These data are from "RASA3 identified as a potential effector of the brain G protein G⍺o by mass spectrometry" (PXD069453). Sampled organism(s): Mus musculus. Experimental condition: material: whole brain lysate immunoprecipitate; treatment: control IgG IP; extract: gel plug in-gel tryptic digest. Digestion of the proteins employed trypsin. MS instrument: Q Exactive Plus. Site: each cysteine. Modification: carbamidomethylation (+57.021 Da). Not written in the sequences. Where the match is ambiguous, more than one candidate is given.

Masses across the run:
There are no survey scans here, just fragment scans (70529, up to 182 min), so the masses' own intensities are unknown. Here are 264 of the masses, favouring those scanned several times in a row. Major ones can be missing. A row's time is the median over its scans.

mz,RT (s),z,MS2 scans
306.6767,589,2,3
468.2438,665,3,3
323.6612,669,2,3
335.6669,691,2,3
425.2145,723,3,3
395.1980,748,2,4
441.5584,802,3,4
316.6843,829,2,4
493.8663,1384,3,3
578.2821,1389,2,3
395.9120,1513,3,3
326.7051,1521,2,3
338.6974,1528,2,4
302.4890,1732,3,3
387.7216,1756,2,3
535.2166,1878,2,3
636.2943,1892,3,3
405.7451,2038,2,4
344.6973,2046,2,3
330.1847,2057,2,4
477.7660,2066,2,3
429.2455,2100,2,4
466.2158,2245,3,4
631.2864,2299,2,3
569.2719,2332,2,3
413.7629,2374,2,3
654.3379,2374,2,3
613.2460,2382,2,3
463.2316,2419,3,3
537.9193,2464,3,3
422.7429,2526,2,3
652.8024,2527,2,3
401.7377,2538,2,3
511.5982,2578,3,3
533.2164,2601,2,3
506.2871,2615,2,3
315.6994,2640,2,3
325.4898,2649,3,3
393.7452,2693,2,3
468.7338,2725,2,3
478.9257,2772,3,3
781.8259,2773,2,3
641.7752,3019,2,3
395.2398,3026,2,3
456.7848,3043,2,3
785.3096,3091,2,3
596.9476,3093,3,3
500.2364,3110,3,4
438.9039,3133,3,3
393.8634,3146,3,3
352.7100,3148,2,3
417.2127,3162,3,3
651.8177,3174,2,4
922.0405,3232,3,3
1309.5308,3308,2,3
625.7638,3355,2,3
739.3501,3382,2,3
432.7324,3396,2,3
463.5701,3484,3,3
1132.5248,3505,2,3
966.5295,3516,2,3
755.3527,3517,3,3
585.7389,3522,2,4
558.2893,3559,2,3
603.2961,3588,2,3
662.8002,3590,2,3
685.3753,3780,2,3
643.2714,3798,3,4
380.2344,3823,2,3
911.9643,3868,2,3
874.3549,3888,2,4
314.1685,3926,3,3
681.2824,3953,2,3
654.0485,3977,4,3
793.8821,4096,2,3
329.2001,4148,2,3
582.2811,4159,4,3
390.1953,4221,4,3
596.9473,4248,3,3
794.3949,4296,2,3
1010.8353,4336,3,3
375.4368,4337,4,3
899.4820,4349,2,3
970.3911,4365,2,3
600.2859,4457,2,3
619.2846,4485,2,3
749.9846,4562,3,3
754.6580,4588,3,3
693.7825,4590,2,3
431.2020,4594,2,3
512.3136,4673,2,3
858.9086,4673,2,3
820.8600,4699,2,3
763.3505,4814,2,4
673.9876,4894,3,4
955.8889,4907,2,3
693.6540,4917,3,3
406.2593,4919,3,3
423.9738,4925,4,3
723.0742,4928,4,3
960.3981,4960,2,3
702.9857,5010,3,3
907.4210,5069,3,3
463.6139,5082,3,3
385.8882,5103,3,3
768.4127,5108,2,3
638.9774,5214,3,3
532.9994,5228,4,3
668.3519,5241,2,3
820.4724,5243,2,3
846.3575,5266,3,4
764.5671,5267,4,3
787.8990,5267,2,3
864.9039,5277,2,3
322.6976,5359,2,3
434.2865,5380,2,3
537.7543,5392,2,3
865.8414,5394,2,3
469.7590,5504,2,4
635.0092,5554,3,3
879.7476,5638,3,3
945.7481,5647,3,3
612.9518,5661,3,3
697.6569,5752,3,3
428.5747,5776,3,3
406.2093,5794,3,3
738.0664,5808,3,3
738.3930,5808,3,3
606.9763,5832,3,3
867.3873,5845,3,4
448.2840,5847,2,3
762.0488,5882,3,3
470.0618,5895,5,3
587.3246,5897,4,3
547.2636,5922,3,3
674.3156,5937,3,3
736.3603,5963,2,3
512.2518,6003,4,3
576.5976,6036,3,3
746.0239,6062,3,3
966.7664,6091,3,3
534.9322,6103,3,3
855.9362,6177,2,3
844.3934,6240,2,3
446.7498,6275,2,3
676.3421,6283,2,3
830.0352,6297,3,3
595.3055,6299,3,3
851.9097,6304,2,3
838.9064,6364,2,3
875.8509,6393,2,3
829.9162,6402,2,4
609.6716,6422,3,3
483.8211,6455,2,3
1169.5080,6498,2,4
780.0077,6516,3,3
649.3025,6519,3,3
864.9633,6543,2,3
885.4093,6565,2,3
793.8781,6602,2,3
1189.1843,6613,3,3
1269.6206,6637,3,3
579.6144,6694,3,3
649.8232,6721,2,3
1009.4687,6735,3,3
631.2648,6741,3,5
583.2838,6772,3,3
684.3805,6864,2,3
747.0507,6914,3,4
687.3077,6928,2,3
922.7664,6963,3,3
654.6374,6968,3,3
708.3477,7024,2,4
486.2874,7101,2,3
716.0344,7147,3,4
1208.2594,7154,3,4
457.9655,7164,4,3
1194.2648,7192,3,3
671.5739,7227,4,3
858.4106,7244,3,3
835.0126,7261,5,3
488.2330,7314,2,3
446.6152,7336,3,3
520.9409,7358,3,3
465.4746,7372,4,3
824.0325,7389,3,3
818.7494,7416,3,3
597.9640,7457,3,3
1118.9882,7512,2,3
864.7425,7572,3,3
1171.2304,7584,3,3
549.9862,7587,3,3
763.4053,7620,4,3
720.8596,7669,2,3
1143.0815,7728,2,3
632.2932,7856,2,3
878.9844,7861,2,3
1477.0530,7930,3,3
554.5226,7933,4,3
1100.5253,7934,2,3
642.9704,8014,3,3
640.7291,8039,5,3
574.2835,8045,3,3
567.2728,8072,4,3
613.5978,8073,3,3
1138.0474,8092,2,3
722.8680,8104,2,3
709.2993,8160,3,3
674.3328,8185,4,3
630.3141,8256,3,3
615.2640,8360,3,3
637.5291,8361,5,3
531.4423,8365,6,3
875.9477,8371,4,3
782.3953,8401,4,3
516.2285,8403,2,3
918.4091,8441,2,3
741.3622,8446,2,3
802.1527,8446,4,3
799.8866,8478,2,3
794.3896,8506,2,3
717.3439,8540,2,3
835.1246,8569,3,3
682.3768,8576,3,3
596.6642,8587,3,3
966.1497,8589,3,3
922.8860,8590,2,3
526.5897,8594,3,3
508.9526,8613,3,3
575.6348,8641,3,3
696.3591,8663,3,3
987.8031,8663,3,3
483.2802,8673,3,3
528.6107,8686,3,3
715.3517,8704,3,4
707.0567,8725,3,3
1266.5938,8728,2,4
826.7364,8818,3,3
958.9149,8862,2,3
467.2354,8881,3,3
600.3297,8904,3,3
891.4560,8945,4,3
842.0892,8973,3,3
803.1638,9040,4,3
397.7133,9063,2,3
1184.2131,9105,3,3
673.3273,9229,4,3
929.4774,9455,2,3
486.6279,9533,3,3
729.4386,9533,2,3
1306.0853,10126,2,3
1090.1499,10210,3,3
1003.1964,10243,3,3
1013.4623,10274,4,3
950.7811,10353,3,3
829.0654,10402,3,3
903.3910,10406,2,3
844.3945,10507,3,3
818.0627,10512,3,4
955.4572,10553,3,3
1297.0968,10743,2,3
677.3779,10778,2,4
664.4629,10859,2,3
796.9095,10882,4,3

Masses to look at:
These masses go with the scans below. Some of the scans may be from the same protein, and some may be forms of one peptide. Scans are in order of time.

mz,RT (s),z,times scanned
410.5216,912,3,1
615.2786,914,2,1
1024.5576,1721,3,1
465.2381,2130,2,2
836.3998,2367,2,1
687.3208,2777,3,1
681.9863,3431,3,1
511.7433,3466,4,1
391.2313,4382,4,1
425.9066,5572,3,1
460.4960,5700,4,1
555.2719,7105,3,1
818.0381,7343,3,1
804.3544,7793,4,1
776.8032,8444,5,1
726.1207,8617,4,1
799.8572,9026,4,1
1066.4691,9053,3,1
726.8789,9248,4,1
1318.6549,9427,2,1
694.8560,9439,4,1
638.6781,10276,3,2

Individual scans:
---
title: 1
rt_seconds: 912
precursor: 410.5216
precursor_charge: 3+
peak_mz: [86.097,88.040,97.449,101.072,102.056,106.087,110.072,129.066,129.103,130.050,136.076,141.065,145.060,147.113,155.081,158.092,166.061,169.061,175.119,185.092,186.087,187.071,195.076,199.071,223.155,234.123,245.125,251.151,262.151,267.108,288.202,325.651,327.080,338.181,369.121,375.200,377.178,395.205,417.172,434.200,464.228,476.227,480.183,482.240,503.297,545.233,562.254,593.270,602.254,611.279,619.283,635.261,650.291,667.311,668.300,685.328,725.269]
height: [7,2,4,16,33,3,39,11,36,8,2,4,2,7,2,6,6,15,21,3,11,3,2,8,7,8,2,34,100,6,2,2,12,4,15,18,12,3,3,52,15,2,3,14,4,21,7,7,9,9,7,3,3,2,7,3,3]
Proposed sequence: LHSGSEGQGDSR 99%
Source protein: Rap1 GTPase-activating protein 2 (Rap1gap2, Q5SVL6)
Explained peaks: 175.119: y1 +R; 262.151: y2 +S; 377.178: y3 +D; 434.200: y4 +G; 562.254: y5 +Q; 619.283: y6 +G; 251.151: b2 +LH; 338.181: b3 +S; 395.205: b4 +G; 482.240: b5 +S; 611.279: b6 +E; 668.300: b7 +G; 158.092: y1-NH3; 245.125: y2-NH3; 417.172: y4-NH3; 545.233: y5-NH3; 602.254: y6-NH3; 464.228: b5-H2O; 593.270: b6-H2O; 650.291: b7-H2O; 325.651: b7-H2O^2+; 223.155: a2; 145.060: int. SG; 169.061: int. EG-H2O; 186.087: int. GQ; 187.071: int. EG; 86.097: Imm-L/I; 88.040: Imm-D; 101.072: Imm-Q; 102.056: Imm-E; 110.072: Imm-H

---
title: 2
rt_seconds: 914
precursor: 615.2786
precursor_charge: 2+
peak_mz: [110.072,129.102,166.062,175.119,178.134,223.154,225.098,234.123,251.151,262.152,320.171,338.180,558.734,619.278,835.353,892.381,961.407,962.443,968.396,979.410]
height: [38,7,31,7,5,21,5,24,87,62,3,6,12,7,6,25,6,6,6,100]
Same neutral mass as scan 1, in a different charge state and at about the same time. Shared peaks include scan 1's b2, b3, y1, y2 and y6.
Proposed sequence: LHSGSEGQGDSR 99%
Source protein: Rap1 GTPase-activating protein 2 (Rap1gap2, Q5SVL6)
Explained peaks: 175.119: y1 +R; 262.152: y2 +S; 619.278: y6; 835.353: y8 +SE; 892.381: y9 +G; 979.410: y10 +S; 558.734: y11^2+ +H; 251.151: b2 +LH; 338.180: b3 +S; 968.396: b10; 961.407: y10-H2O; 320.171: b3-H2O; 223.154: a2; 225.098: int. HS; 110.072: Imm-H

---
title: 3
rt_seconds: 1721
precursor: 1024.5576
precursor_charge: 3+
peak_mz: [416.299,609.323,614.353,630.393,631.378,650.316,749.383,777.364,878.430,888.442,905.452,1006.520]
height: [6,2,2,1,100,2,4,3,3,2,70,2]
Proposed sequence: no peptide assigned

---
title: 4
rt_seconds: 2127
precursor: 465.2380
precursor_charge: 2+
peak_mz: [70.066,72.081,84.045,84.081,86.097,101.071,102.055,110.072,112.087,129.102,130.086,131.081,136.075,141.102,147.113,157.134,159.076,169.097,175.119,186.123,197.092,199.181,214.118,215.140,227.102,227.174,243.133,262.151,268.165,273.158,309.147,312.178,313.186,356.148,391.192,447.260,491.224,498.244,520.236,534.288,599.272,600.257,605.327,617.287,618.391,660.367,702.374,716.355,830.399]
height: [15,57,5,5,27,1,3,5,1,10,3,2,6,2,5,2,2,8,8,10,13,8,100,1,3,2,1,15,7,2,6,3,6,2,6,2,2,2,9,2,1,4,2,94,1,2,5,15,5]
Proposed sequence: VNVPEESR 99%
Source protein: Gamma-adducin (Add3, Q9QYB5)
Explained peaks: 175.119: y1 +R; 262.151: y2 +S; 391.192: y3 +E; 520.236: y4 +E; 617.287: y5 +P; 309.147: y5^2+; 716.355: y6 +V; 830.399: y7 +N; 214.118: b2 +VN; 313.186: b3 +V; 599.272: y5-H2O; 600.257: y5-NH3; 197.092: b2-NH3; 186.123: a2; 227.102: int. PE; 70.066: Imm-P; 72.081: Imm-V; 84.045: Imm-E-H2O; 102.055: Imm-E; 112.087: Imm-R-NH3

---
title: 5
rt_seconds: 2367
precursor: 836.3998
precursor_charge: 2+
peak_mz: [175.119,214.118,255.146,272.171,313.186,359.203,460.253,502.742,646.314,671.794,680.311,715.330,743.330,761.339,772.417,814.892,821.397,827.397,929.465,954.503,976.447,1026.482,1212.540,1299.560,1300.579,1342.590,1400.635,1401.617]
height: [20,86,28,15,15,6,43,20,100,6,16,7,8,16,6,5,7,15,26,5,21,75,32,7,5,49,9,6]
Against scan 4, the neutral mass is about 742.32 Da heavier. The peaks in common include that scan's b2, b3 and y1. Shifted by that mass, divided by the ion's charge: scan 4's y5^2+ to 680.311 (y12^2+ here).
Proposed sequence: VNVPEESRN[Deamidated]GETSPR 99%
Source protein: Gamma-adducin (Add3, Q9QYB5)
Explained peaks: 175.119: y1 +R; 272.171: y2 +P; 359.203: y3 +S; 460.253: y4 +T; 646.314: y6 +GE; 761.339: y7 +N[Deamidated]; 502.742: y9^2+ +SR; 680.311: y12^2+ +PEE; 214.118: b2 +VN; 313.186: b3 +V; 1026.482: b9; 1212.540: b11 +GE; 1400.635: b13 +TS; 255.146: y2-NH3; 743.330: y7-H2O; 1342.590: y12-NH3; 671.794: y12-NH3^2+; 827.397: prec-H2O^2+

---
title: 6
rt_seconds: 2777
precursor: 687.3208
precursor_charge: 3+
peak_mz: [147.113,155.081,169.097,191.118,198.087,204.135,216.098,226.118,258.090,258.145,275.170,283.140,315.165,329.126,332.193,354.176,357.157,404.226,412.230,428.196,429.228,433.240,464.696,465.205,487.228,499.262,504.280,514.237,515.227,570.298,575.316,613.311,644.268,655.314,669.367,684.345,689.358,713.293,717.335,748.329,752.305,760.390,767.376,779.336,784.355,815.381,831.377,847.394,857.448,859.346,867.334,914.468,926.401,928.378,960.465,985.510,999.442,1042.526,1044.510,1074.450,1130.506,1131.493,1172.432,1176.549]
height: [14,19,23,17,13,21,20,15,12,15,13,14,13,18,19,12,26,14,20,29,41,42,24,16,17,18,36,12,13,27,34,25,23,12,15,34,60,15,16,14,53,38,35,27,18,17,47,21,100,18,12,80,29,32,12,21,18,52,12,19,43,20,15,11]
Proposed sequence: AFTHGVAMSGGGGVNM[Oxidation]ASHQK 95%
Source protein: Gamma-adducin (Add3, Q9QYB5)
Explained peaks: 147.113: y1 +K; 275.170: y2 +Q; 412.230: y3 +H; 499.262: y4 +S; 570.298: y5 +A; 717.335: y6 +M[Oxidation]; 831.377: y7 +N; 514.237: b5; 613.311: b6 +V; 684.345: b7 +A; 815.381: b8 +M; 1130.506: b13; 258.145: y2-NH3; 767.376: y7-CH4SO; 191.118: a2
Further peaks fit a co-eluting peptide: APCVSESQSAGAGPANAATQGK (3+, m/z 686.99): 169.097: b2; 204.135: y2; 329.126: b3; 332.193: y3; 428.196: b4; 433.240: y4; 504.280: y5; 515.227: b5; 575.316: y6; 644.268: b6; 689.358: y7; 760.390: y8; 857.448: y9; 914.468: y10; 985.510: y11; 1042.526: y12; 1074.450: b11

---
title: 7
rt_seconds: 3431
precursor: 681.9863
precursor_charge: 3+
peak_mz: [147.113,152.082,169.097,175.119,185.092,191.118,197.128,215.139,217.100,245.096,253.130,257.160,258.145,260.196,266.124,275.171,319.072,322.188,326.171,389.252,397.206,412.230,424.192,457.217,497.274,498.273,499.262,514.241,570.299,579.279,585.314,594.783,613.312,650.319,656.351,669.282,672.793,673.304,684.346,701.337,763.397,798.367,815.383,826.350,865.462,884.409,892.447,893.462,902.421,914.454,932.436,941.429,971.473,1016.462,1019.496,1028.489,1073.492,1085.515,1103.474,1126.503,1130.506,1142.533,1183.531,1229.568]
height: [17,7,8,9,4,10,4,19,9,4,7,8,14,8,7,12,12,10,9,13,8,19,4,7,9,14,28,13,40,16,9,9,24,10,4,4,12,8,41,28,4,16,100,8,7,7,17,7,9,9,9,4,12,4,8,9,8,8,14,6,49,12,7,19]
Against scan 6, the neutral mass is about 16.00 Da lighter. Shared peaks include scan 6's b7, b8, b13, y1, y2, y3, y4 and y5. Moved by the same mass: scan 6's y6 to 701.337.
Proposed sequence: AFTHGVAMSGGGGVNMASHQK 99%
Source protein: Gamma-adducin (Add3, Q9QYB5)
Explained peaks: 147.113: y1 +K; 275.171: y2 +Q; 412.230: y3 +H; 499.262: y4 +S; 570.299: y5 +A; 701.337: y6 +M; 914.454: y8 +VN; 971.473: y9 +G; 1028.489: y10 +G; 1085.515: y11 +G; 1142.533: y12 +G; 457.217: b4; 514.241: b5 +G; 613.312: b6 +V; 684.346: b7 +A; 815.383: b8 +M; 902.421: b9 +S; 1016.462: b11 +GG; 1073.492: b12 +G; 1130.506: b13 +G; 1229.568: b14 +V; 257.160: y2-H2O; 258.145: y2-NH3; 884.409: b9-H2O; 941.429: b10-H2O; 191.118: a2; 585.314: a6; 656.351: a7; 266.124: int. HQ; 424.192: int. ASHQ

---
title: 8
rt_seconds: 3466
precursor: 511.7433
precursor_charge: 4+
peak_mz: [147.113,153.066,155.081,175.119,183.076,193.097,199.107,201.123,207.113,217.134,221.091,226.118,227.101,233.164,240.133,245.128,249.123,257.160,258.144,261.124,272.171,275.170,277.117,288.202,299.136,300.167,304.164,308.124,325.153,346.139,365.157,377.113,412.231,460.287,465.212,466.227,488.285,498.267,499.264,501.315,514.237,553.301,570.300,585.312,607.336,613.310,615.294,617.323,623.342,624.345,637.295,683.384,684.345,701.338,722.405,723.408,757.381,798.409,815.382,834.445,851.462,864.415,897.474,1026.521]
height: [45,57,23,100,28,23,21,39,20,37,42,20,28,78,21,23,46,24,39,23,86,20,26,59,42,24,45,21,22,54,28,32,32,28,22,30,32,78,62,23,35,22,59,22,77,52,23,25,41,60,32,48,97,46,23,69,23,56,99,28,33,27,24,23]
Same neutral mass as scan 7, in a different charge state. Shared peaks include that scan's b7, b8, y1, y2, y3, y4, y5 and y6.
Proposed sequence: AFTHGVAMSGGGGVNMASHQK 99%
Source protein: Gamma-adducin (Add3, Q9QYB5)
Explained peaks: 147.113: y1 +K; 275.170: y2 +Q; 412.231: y3 +H; 499.264: y4 +S; 570.300: y5 +A; 701.338: y6 +M; 514.237: b5; 613.310: b6 +V; 684.345: b7 +A; 815.382: b8 +M; 615.294: b14^2+; 257.160: y2-H2O; 258.144: y2-NH3; 585.312: a6

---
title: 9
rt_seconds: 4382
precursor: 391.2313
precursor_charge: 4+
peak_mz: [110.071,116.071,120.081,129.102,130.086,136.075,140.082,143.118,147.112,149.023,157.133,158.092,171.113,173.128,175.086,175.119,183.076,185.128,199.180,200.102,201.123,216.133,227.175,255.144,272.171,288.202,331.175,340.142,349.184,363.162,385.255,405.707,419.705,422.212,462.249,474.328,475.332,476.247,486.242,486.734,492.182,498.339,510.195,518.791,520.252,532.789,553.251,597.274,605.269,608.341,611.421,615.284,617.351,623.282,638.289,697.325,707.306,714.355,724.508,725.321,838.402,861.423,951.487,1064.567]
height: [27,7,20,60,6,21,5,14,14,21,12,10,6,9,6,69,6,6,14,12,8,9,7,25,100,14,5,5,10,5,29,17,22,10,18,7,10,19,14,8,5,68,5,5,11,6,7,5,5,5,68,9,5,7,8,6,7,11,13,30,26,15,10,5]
Proposed sequence: ISKEQDHIIIIPR 99%
Source protein: Gamma-adducin (Add3, Q9QYB5)
Explained peaks: 175.119: y1 +R; 272.171: y2 +P; 385.255: y3 +I; 498.339: y4 +I; 611.421: y5 +I; 724.508: y6 +I; 617.351: y10^2+; 201.123: b2 +IS; 838.402: b7; 419.705: b7^2+; 951.487: b8 +I; 476.247: b8^2+; 1064.567: b9 +I; 532.789: b9^2+; 158.092: y1-NH3; 255.144: y2-NH3; 608.341: y10-H2O^2+; 173.128: a2; 199.180: int. II-CO; 216.133: int. SK; 227.175: int. II; 510.195: int. EQDH; 110.071: Imm-H

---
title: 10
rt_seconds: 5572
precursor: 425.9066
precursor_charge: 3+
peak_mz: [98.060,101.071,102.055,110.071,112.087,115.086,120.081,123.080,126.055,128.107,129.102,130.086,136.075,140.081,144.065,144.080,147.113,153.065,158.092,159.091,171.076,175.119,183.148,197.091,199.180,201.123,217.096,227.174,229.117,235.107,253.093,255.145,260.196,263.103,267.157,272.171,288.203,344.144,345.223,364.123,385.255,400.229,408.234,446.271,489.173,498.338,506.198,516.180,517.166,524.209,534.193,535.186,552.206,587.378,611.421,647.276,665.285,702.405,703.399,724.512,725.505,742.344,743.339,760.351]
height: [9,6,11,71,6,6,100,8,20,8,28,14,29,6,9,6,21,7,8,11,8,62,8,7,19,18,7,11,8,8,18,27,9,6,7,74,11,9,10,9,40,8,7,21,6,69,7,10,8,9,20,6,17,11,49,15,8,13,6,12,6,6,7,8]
Relative to scan 9, this peptide measures about 286.20 Da lighter. Recurring here: scan 9's y1, y2, y3, y4, y5 and y6. Shifted by that mass: that scan's b7 to 552.206 (b4 here), b8 to 665.285 (b5 here).
Proposed sequence: [Acetyl]-EQDHIIIIPR 85%
Source protein: Gamma-adducin (Add3, Q9QYB5)
Explained peaks: 175.119: y1 +R; 272.171: y2 +P; 385.255: y3 +I; 498.338: y4 +I; 611.421: y5 +I; 724.512: y6 +I; 552.206: b4; 665.285: b5 +I; 158.092: y1-NH3; 255.145: y2-NH3; 534.193: b4-H2O; 647.276: b5-H2O; 760.351: b6-H2O; 144.065: a1; 524.209: a4; 199.180: int. II-CO; 227.174: int. II; 253.093: int. DH; 101.071: Imm-Q; 102.055: Imm-E; 110.071: Imm-H; 112.087: Imm-R-NH3

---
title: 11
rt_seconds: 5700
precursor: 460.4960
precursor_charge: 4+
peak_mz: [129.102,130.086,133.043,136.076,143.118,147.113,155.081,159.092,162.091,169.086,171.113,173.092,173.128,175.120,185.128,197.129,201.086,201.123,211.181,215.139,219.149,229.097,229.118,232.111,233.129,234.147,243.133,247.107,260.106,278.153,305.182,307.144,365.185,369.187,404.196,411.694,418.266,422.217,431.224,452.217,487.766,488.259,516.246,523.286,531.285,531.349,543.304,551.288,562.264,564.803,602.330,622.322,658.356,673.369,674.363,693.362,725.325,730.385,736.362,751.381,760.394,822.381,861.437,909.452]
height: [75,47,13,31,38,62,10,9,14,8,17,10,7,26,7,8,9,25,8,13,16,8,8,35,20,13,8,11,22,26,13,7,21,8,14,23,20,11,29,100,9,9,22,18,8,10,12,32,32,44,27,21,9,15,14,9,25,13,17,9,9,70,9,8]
Proposed sequence: CVIHIHTLATAAVSSMK 99%
Source protein: Gamma-adducin (Add3, Q9QYB5)
Explained peaks: 147.113: y1 +K; 278.153: y2 +M; 365.185: y3 +S; 452.217: y4 +S; 551.288: y5 +V; 622.322: y6 +A; 693.362: y7 +A; 260.106: b2 +CV; 760.394: b6; 861.437: b7 +T; 431.224: b7^2+; 487.766: b8^2+ +L; 523.286: b9^2+ +A; 129.102: y1-H2O; 130.086: y1-NH3; 531.285: y11-H2O^2+; 422.217: b7-H2O^2+; 564.803: b10-H2O^2+; 133.043: a1; 232.111: a2; 143.118: int. AV-CO; 155.081: int. AT-H2O; 171.113: int. AV; 173.092: int. AT; 185.128: int. LA; 197.129: int. TL-H2O; 215.139: int. TL

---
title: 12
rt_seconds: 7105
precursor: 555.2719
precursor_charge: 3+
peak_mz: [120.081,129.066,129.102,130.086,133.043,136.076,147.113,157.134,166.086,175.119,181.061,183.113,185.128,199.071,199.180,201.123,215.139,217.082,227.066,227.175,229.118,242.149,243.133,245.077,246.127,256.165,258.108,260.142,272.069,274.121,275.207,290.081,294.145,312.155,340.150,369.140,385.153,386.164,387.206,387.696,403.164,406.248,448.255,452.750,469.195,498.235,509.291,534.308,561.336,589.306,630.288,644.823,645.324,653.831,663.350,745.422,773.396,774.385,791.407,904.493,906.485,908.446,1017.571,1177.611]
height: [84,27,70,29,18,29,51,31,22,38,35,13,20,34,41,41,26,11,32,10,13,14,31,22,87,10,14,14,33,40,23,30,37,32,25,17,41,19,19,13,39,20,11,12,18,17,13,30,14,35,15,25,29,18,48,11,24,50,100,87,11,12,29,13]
Proposed sequence: EDLECLIQEQMKK 99%
Source protein: Gamma-adducin (Add3, Q9QYB5)
Explained peaks: 147.113: y1 +K; 275.207: y2 +K; 406.248: y3 +M; 534.308: y4 +Q; 663.350: y5 +E; 791.407: y6 +Q; 904.493: y7 +I; 452.750: y7^2+; 1017.571: y8 +L; 509.291: y8^2+; 1177.611: y9 +C; 589.306: y9^2+; 653.831: y10^2+ +E; 245.077: b2 +ED; 129.102: y1-H2O; 130.086: y1-NH3; 773.396: y6-H2O; 774.385: y6-NH3; 387.206: y6-H2O^2+; 387.696: y6-NH3^2+; 644.823: y10-H2O^2+; 227.066: b2-H2O; 340.150: b3-H2O; 469.195: b4-H2O; 217.082: a2; 199.180: int. LI-CO; 201.123: int. DL-CO; 215.139: int. LE-CO; 227.175: int. LI; 229.118: int. DL; 242.149: int. IQ; 243.133: int. LE; 246.127: int. CL-CO; 258.108: int. QE; 260.142: int. MK; 272.069: int. EC-H2O; 274.121: int. CL; 290.081: int. EC; 385.153: int. LEC-H2O; 386.164: int. QEQ; 403.164: int. LEC; 133.043: Imm-C(cam); 645.324: y10-H2O^2+ iso1

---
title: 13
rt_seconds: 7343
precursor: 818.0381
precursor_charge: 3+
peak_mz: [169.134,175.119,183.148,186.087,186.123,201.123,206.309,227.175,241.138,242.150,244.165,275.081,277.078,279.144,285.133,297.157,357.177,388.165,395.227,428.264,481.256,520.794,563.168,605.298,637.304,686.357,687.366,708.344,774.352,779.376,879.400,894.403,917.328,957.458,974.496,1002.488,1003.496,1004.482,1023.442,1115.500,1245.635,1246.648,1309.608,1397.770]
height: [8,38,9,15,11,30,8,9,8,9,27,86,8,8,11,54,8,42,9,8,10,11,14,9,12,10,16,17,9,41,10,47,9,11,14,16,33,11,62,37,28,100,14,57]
Proposed sequence: unidentified

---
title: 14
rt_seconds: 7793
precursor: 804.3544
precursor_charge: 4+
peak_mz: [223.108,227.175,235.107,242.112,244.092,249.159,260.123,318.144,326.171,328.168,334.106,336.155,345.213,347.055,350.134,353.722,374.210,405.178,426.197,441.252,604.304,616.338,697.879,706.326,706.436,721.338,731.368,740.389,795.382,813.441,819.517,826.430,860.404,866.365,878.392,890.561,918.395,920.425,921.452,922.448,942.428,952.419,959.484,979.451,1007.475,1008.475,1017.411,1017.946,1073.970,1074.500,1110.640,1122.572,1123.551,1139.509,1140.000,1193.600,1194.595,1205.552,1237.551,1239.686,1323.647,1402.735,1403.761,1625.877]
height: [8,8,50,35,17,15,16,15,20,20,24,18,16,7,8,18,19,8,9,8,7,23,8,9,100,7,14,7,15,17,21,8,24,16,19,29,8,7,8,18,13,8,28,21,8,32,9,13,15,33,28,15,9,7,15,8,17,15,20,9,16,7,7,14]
Proposed sequence: SFTSMDAPVMIMN[Deamidated]GKDEM[Oxidation]HDVEDELAQR with an M+1 precursor 90%
Source protein: Gamma-adducin (Add3, Q9QYB5)
Explained peaks: 374.210: y3 +AQR; 616.338: y5 +EL; 731.368: y6 +D; 860.404: y7 +E; 959.484: y8 +V; 1074.500: y9 +D; 1017.411: y17^2+; 1073.970: y18^2+ +I; 1139.509: y19^2+ +M; 1237.551: y21^2+ +PV; 235.107: b2 +SF; 336.155: b3 +T; 1205.552: y21-CH4SO^2+; 318.144: b3-H2O; 405.178: b4-H2O; 918.395: b9-H2O; 328.168: int. PVM; 334.106: int. SMD; 441.252: int. PVMI

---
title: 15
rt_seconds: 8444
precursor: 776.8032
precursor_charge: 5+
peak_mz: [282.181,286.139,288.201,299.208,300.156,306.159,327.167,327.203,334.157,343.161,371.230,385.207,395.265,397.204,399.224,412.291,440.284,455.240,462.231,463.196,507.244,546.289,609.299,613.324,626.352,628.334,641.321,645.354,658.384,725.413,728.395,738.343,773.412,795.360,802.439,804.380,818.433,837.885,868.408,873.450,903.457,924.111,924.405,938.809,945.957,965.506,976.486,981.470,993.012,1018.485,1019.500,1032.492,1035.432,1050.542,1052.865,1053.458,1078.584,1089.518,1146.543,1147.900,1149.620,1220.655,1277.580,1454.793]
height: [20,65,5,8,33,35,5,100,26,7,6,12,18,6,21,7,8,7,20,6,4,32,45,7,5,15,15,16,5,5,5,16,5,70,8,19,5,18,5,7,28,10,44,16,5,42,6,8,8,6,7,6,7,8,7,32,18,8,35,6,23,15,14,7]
Proposed sequence: VNIIGEVVDQGSTDLKIDHTGFSPHAAIYSTRPDVK 90%
Source protein: Gamma-adducin (Add3, Q9QYB5)
Explained peaks: 802.439: y7; 965.506: y8 +Y; 1078.584: y9 +I; 1149.620: y10 +A; 1220.655: y11 +A; 1454.793: y13 +PH; 873.450: y16^2+ +GFS; 818.433: y22^3+; 1019.500: y28^3+; 327.203: b3 +VNI; 440.284: b4 +I; 626.352: b6 +GE; 725.413: b7 +V; 1050.542: b10-NH3; 299.208: a3; 412.291: a4; 286.139: int. GEV; 300.156: int. IGE; 343.161: int. VDQ; 385.207: int. GEVV; 399.224: int. IGEV

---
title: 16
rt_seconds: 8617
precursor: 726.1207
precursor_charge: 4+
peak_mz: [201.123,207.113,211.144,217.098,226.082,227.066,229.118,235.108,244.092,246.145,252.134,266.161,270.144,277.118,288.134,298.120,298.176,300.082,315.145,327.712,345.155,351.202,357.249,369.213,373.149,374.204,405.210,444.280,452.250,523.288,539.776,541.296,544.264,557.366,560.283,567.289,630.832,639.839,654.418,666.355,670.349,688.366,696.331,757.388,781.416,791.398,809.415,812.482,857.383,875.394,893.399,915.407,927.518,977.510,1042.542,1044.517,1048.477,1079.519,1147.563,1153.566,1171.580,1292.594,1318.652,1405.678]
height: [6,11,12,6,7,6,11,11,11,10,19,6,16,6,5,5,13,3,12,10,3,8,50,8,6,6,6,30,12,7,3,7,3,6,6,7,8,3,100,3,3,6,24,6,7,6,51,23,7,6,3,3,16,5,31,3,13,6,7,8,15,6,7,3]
Proposed sequence: HKSDVEIPATVTAFSFEDDSAPLSPLK 99%
Source protein: Gamma-adducin (Add3, Q9QYB5)
Explained peaks: 357.249: y3 +PLK; 444.280: y4 +S; 557.366: y5 +L; 654.418: y6 +P; 327.712: y6^2+; 812.482: y8 +SA; 927.518: y9 +D; 1042.542: y10 +D; 1171.580: y11 +E; 1318.652: y12 +F; 1405.678: y13 +S; 266.161: b2 +HK; 567.289: b5 +SDV; 696.331: b6 +E; 809.415: b7 +I; 405.210: b7^2+; 977.510: b9 +PA; 539.776: b10^2+ +T; 639.839: b12^2+ +VT; 1153.566: y11-H2O; 791.398: b7-H2O; 630.832: b12-H2O^2+; 666.355: b13-H2O^2+; 781.416: a7; 201.123: int. TV; 207.113: int. FS-CO; 211.144: int. IP; 217.098: int. FS-H2O; 229.118: int. VE; 235.108: int. FS; 252.134: int. PAT-H2O; 270.144: int. PAT; 277.118: int. FE; 298.176: int. PLS; 369.213: int. PATV; 541.296: int. PATVTA

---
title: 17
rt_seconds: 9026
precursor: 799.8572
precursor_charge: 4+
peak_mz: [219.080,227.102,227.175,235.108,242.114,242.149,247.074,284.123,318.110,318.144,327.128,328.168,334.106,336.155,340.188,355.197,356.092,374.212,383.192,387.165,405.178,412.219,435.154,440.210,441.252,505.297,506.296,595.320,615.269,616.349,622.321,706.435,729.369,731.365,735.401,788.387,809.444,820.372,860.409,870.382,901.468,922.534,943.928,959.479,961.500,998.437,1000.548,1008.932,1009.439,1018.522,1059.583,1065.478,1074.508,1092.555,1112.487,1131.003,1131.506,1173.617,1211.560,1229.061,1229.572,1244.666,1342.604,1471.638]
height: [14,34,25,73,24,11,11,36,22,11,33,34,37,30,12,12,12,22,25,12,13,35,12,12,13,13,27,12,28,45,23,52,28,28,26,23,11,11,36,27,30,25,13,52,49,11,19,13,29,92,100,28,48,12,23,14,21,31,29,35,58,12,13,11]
Proposed sequence: SFTSMDAPVMIMNGKDEMHDVEDELAQR 99%
Source protein: Gamma-adducin (Add3, Q9QYB5)
Explained peaks: 374.212: y3 +AQR; 616.349: y5 +EL; 731.365: y6 +D; 860.409: y7 +E; 959.479: y8 +V; 1074.508: y9 +D; 1211.560: y10 +H; 1342.604: y11 +M; 1471.638: y12 +E; 1008.932: y17^2+; 1065.478: y18^2+ +I; 1131.003: y19^2+ +M; 1229.061: y21^2+ +PV; 235.108: b2 +SF; 336.155: b3 +T; 318.144: b3-H2O; 405.178: b4-H2O; 284.123: int. DAP; 318.110: int. MDA; 328.168: int. PVM; 334.106: int. SMD; 383.192: int. DAPV; 435.154: int. TSMD; 441.252: int. PVMI; 1009.439: y17^2+ iso1; 1131.506: y19^2+ iso1; 1229.572: y21^2+ iso1

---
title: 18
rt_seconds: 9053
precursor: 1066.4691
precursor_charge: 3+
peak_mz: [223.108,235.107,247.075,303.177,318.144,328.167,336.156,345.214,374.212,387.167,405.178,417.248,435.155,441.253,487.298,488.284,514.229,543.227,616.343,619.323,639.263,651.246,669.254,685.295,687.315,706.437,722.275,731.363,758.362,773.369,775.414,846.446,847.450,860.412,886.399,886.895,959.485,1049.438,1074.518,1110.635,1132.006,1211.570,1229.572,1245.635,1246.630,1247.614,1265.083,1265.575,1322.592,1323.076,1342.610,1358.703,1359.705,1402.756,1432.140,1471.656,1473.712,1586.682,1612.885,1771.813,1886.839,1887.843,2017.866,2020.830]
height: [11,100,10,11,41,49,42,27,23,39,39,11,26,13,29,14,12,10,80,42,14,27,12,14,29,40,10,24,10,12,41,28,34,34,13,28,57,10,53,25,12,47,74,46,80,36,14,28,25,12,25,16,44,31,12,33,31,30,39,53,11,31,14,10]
Compared with scan 17, the neutral mass is about 0.99 Da heavier. Recurring here: that scan's y5, y6, y7, y8, y9, y10, y11 and y12. Moved by the same mass, divided by the ion's charge: that scan's y21^2+ to 1229.572.
Proposed sequence: SFTSMDAPVMIMN[Deamidated]GKDEMHDVEDELAQR 95%
Source protein: Gamma-adducin (Add3, Q9QYB5)
Explained peaks: 303.177: y2 +QR; 374.212: y3 +A; 487.298: y4 +L; 616.343: y5 +E; 731.363: y6 +D; 860.412: y7 +E; 959.485: y8 +V; 1074.518: y9 +D; 1211.570: y10 +H; 1342.610: y11 +M; 1471.656: y12 +E; 1586.682: y13 +D; 1771.813: y15 +GK; 886.399: y15^2+; 1886.839: y16 +N[Deamidated]; 2017.866: y17 +M; 1229.572: y21^2+; 1265.083: y22^2+ +A; 1322.592: y23^2+ +D; 235.107: b2 +SF; 336.156: b3 +T; 669.254: b6 +SMD; 318.144: b3-H2O; 405.178: b4-H2O; 651.246: b6-H2O; 722.275: b7-H2O; 1049.438: b10-H2O; 247.075: int. MD; 435.155: int. TSMD; 441.253: int. PVMI; 886.895: y15^2+ iso1; 1265.575: y22^2+ iso1

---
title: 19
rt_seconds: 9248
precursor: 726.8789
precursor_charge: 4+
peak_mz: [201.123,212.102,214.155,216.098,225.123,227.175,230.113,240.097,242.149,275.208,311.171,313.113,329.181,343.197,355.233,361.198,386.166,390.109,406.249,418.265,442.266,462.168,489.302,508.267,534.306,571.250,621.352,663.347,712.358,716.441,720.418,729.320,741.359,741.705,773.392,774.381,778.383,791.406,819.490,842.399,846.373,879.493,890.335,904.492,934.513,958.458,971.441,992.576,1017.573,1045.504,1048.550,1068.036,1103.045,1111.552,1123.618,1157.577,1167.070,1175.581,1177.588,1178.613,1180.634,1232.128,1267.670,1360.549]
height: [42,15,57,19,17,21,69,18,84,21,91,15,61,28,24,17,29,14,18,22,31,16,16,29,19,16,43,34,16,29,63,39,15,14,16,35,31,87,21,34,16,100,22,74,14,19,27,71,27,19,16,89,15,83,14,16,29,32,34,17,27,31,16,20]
Against scan 12, this peptide measures about 1240.69 Da heavier. Recurring here: scan 12's y2, y3, y4, y5, y6, y7 and y8.
Proposed sequence: VTQILQSPAFREDLECLIQEQMKK 99%
Source protein: Gamma-adducin (Add3, Q9QYB5)
Explained peaks: 275.208: y2 +KK; 406.249: y3 +M; 534.306: y4 +Q; 663.347: y5 +E; 791.406: y6 +Q; 904.492: y7 +I; 1017.573: y8 +L; 1068.036: y17^2+; 712.358: y17^3+; 1111.552: y18^2+ +S; 741.359: y18^3+; 1175.581: y19^2+ +Q; 1232.128: y20^2+ +L; 201.123: b2 +VT; 329.181: b3 +Q; 442.266: b4 +I; 621.352: b11^2+; 773.392: y6-H2O; 774.381: y6-NH3; 1103.045: y18-NH3^2+; 1167.070: y19-NH3^2+; 311.171: b3-H2O; 1048.550: b18-H2O^2+; 212.102: int. TQ-H2O; 214.155: int. QI-CO; 216.098: int. QS; 227.175: int. IL; 230.113: int. TQ; 242.149: int. QI; 343.197: int. TQI; 355.233: int. QIL; 386.166: int. QEQ

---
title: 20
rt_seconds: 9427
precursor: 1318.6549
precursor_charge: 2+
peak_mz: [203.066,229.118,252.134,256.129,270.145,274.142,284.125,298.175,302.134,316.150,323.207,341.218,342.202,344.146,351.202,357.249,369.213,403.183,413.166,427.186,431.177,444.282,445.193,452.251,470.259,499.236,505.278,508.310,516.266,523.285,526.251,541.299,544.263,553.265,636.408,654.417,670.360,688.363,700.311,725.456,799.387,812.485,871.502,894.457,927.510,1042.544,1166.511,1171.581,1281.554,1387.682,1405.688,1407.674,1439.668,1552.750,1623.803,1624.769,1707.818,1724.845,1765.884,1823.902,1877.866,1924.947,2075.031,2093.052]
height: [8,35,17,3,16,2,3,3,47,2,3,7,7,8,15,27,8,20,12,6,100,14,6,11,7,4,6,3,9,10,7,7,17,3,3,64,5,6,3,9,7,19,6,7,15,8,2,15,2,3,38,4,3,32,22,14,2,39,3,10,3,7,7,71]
Relative to scan 16, the neutral mass is about 265.16 Da lighter. Shared peaks include scan 16's y3, y4, y6, y8, y9, y10, y11 and y13. Shifted by that mass: scan 16's b5 to 302.134 (b3 here), b6 to 431.177 (b4 here), b7 to 544.263 (b5 here).
Proposed sequence: SDVEIPATVTAFSFEDDSAPLSPLK 99%
Source protein: Gamma-adducin (Add3, Q9QYB5)
Explained peaks: 357.249: y3 +PLK; 444.282: y4 +S; 654.417: y6 +PL; 725.456: y7 +A; 812.485: y8 +S; 927.510: y9 +D; 1042.544: y10 +D; 1171.581: y11 +E; 1405.688: y13 +SF; 1552.750: y14 +F; 1623.803: y15 +A; 1724.845: y16 +T; 1823.902: y17 +V; 1924.947: y18 +T; 2093.052: y20 +PA; 203.066: b2 +SD; 302.134: b3 +V; 431.177: b4 +E; 544.263: b5 +I; 636.408: y6-H2O; 1387.682: y13-H2O; 1707.818: y16-NH3; 2075.031: y20-H2O; 284.125: b3-H2O; 413.166: b4-H2O; 526.251: b5-H2O; 894.457: b9-H2O; 274.142: a3; 403.183: a4; 516.266: a5; 229.118: int. VE; 252.134: int. PAT-H2O; 256.129: int. SAP; 270.145: int. PAT; 298.175: int. PLS; 342.202: int. VEI; 344.146: int. DVE; 369.213: int. PATV; 470.259: int. PATVT; 508.310: int. PLSPL; 541.299: int. PATVTA

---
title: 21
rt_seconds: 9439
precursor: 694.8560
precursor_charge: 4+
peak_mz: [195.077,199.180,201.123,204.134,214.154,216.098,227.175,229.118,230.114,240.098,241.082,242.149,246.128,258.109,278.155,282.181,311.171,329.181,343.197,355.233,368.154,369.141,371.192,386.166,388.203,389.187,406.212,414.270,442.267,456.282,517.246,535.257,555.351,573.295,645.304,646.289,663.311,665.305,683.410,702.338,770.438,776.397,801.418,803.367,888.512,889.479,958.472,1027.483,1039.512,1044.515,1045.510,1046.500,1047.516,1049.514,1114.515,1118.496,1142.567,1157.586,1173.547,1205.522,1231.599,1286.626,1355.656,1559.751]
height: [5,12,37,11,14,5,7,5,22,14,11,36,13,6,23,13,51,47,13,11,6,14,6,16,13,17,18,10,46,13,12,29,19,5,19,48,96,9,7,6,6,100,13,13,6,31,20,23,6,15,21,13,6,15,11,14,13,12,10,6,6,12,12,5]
Against scan 19, this peptide measures about 128.09 Da lighter. Shared peaks include scan 19's b2, b3 and b4. Shifted by that mass: that scan's y3 to 278.155 (y2 here), y4 to 406.212 (y3 here), y5 to 535.257 (y4 here), y6 to 663.311 (y5 here), y7 to 776.397 (y6 here).
Proposed sequence: VTQILQSPAFREDLECLIQEQMK 99%
Source protein: Gamma-adducin (Add3, Q9QYB5)
Explained peaks: 278.155: y2 +MK; 406.212: y3 +Q; 535.257: y4 +E; 663.311: y5 +Q; 776.397: y6 +I; 889.479: y7 +L; 1049.514: y8 +C; 1047.516: y17^2+; 201.123: b2 +VT; 329.181: b3 +Q; 442.267: b4 +I; 555.351: b5 +L; 683.410: b6 +Q; 770.438: b7 +S; 388.203: y3-H2O; 389.187: y3-NH3; 517.246: y4-H2O; 645.304: y5-H2O; 646.289: y5-NH3; 311.171: b3-H2O; 414.270: a4; 199.180: int. IL-CO; 214.154: int. QI-CO; 216.098: int. QS; 227.175: int. IL; 229.118: int. DL; 230.114: int. TQ; 240.098: int. QE-H2O; 242.149: int. QI; 258.109: int. QE; 343.197: int. TQI; 355.233: int. QIL; 368.154: int. QEQ-H2O; 371.192: int. IQE; 386.166: int. QEQ; 456.282: int. TQIL

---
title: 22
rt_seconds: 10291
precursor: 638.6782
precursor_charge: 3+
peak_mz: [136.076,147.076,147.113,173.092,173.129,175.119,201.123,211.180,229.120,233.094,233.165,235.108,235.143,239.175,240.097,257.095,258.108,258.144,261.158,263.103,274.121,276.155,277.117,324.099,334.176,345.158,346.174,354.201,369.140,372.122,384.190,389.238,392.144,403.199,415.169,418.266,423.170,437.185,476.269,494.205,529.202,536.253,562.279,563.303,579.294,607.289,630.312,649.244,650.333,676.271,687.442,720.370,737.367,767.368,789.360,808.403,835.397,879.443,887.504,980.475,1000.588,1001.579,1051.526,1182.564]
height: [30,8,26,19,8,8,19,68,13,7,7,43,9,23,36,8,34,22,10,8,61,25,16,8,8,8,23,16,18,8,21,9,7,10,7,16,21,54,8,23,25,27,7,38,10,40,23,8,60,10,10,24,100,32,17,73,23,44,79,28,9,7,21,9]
Proposed sequence: no peptide assigned
Seems to contain ions of: LCYVALDFEQEMATAASSSSLEK (4+, m/z 638.30): 147.113: y1; 274.121: b2; 276.155: y2; 389.238: y3; 437.185: b3; 476.269: y4; 536.253: b4; 563.303: y5; 607.289: b5; 650.333: y6; 720.370: b6; 737.367: y7; 808.403: y8; 835.397: b7; 879.443: y9; 1051.526: y11; 1182.564: y12

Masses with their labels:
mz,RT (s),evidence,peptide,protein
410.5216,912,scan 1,LHSGSEGQGDSR,Rap1gap2
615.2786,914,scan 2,LHSGSEGQGDSR,Rap1gap2
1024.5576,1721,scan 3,unknown,-
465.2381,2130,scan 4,VNVPEESR,Add3
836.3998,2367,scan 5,VNVPEESRN[Deamidated]GETSPR,Add3
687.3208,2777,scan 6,AFTHGVAMSGGGGVNM[Oxidation]ASHQK,Add3
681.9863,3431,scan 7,AFTHGVAMSGGGGVNMASHQK,Add3
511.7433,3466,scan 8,AFTHGVAMSGGGGVNMASHQK,Add3
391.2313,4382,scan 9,ISKEQDHIIIIPR,Add3
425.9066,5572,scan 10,[Acetyl]-EQDHIIIIPR,Add3
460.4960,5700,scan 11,CVIHIHTLATAAVSSMK,Add3
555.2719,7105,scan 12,EDLECLIQEQMKK,Add3
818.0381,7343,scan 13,unknown,-
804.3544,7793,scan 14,SFTSMDAPVMIMN[Deamidated]GKDEM[Oxidation]HDVEDELAQR with an M+1 precursor,Add3
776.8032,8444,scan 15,VNIIGEVVDQGSTDLKIDHTGFSPHAAIYSTRPDVK,Add3
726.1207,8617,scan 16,HKSDVEIPATVTAFSFEDDSAPLSPLK,Add3
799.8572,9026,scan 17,SFTSMDAPVMIMNGKDEMHDVEDELAQR,Add3
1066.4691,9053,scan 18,SFTSMDAPVMIMN[Deamidated]GKDEMHDVEDELAQR,Add3
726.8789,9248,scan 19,VTQILQSPAFREDLECLIQEQMKK,Add3
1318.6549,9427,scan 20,SDVEIPATVTAFSFEDDSAPLSPLK,Add3
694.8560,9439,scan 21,VTQILQSPAFREDLECLIQEQMK,Add3
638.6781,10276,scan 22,unknown,-

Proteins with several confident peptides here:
- Scans 4, 5, 6, 7, 8, 9, 10, 11, 12, 14, 15, 16, 17, 18, 19, 20 and 21: 13 peptides of Gamma-adducin (Add3, Q9QYB5). These scans cover residues 58-81, 165-177, 192-244, 343-363, 400-426, 449-463 and 618-645 of its 706 residues.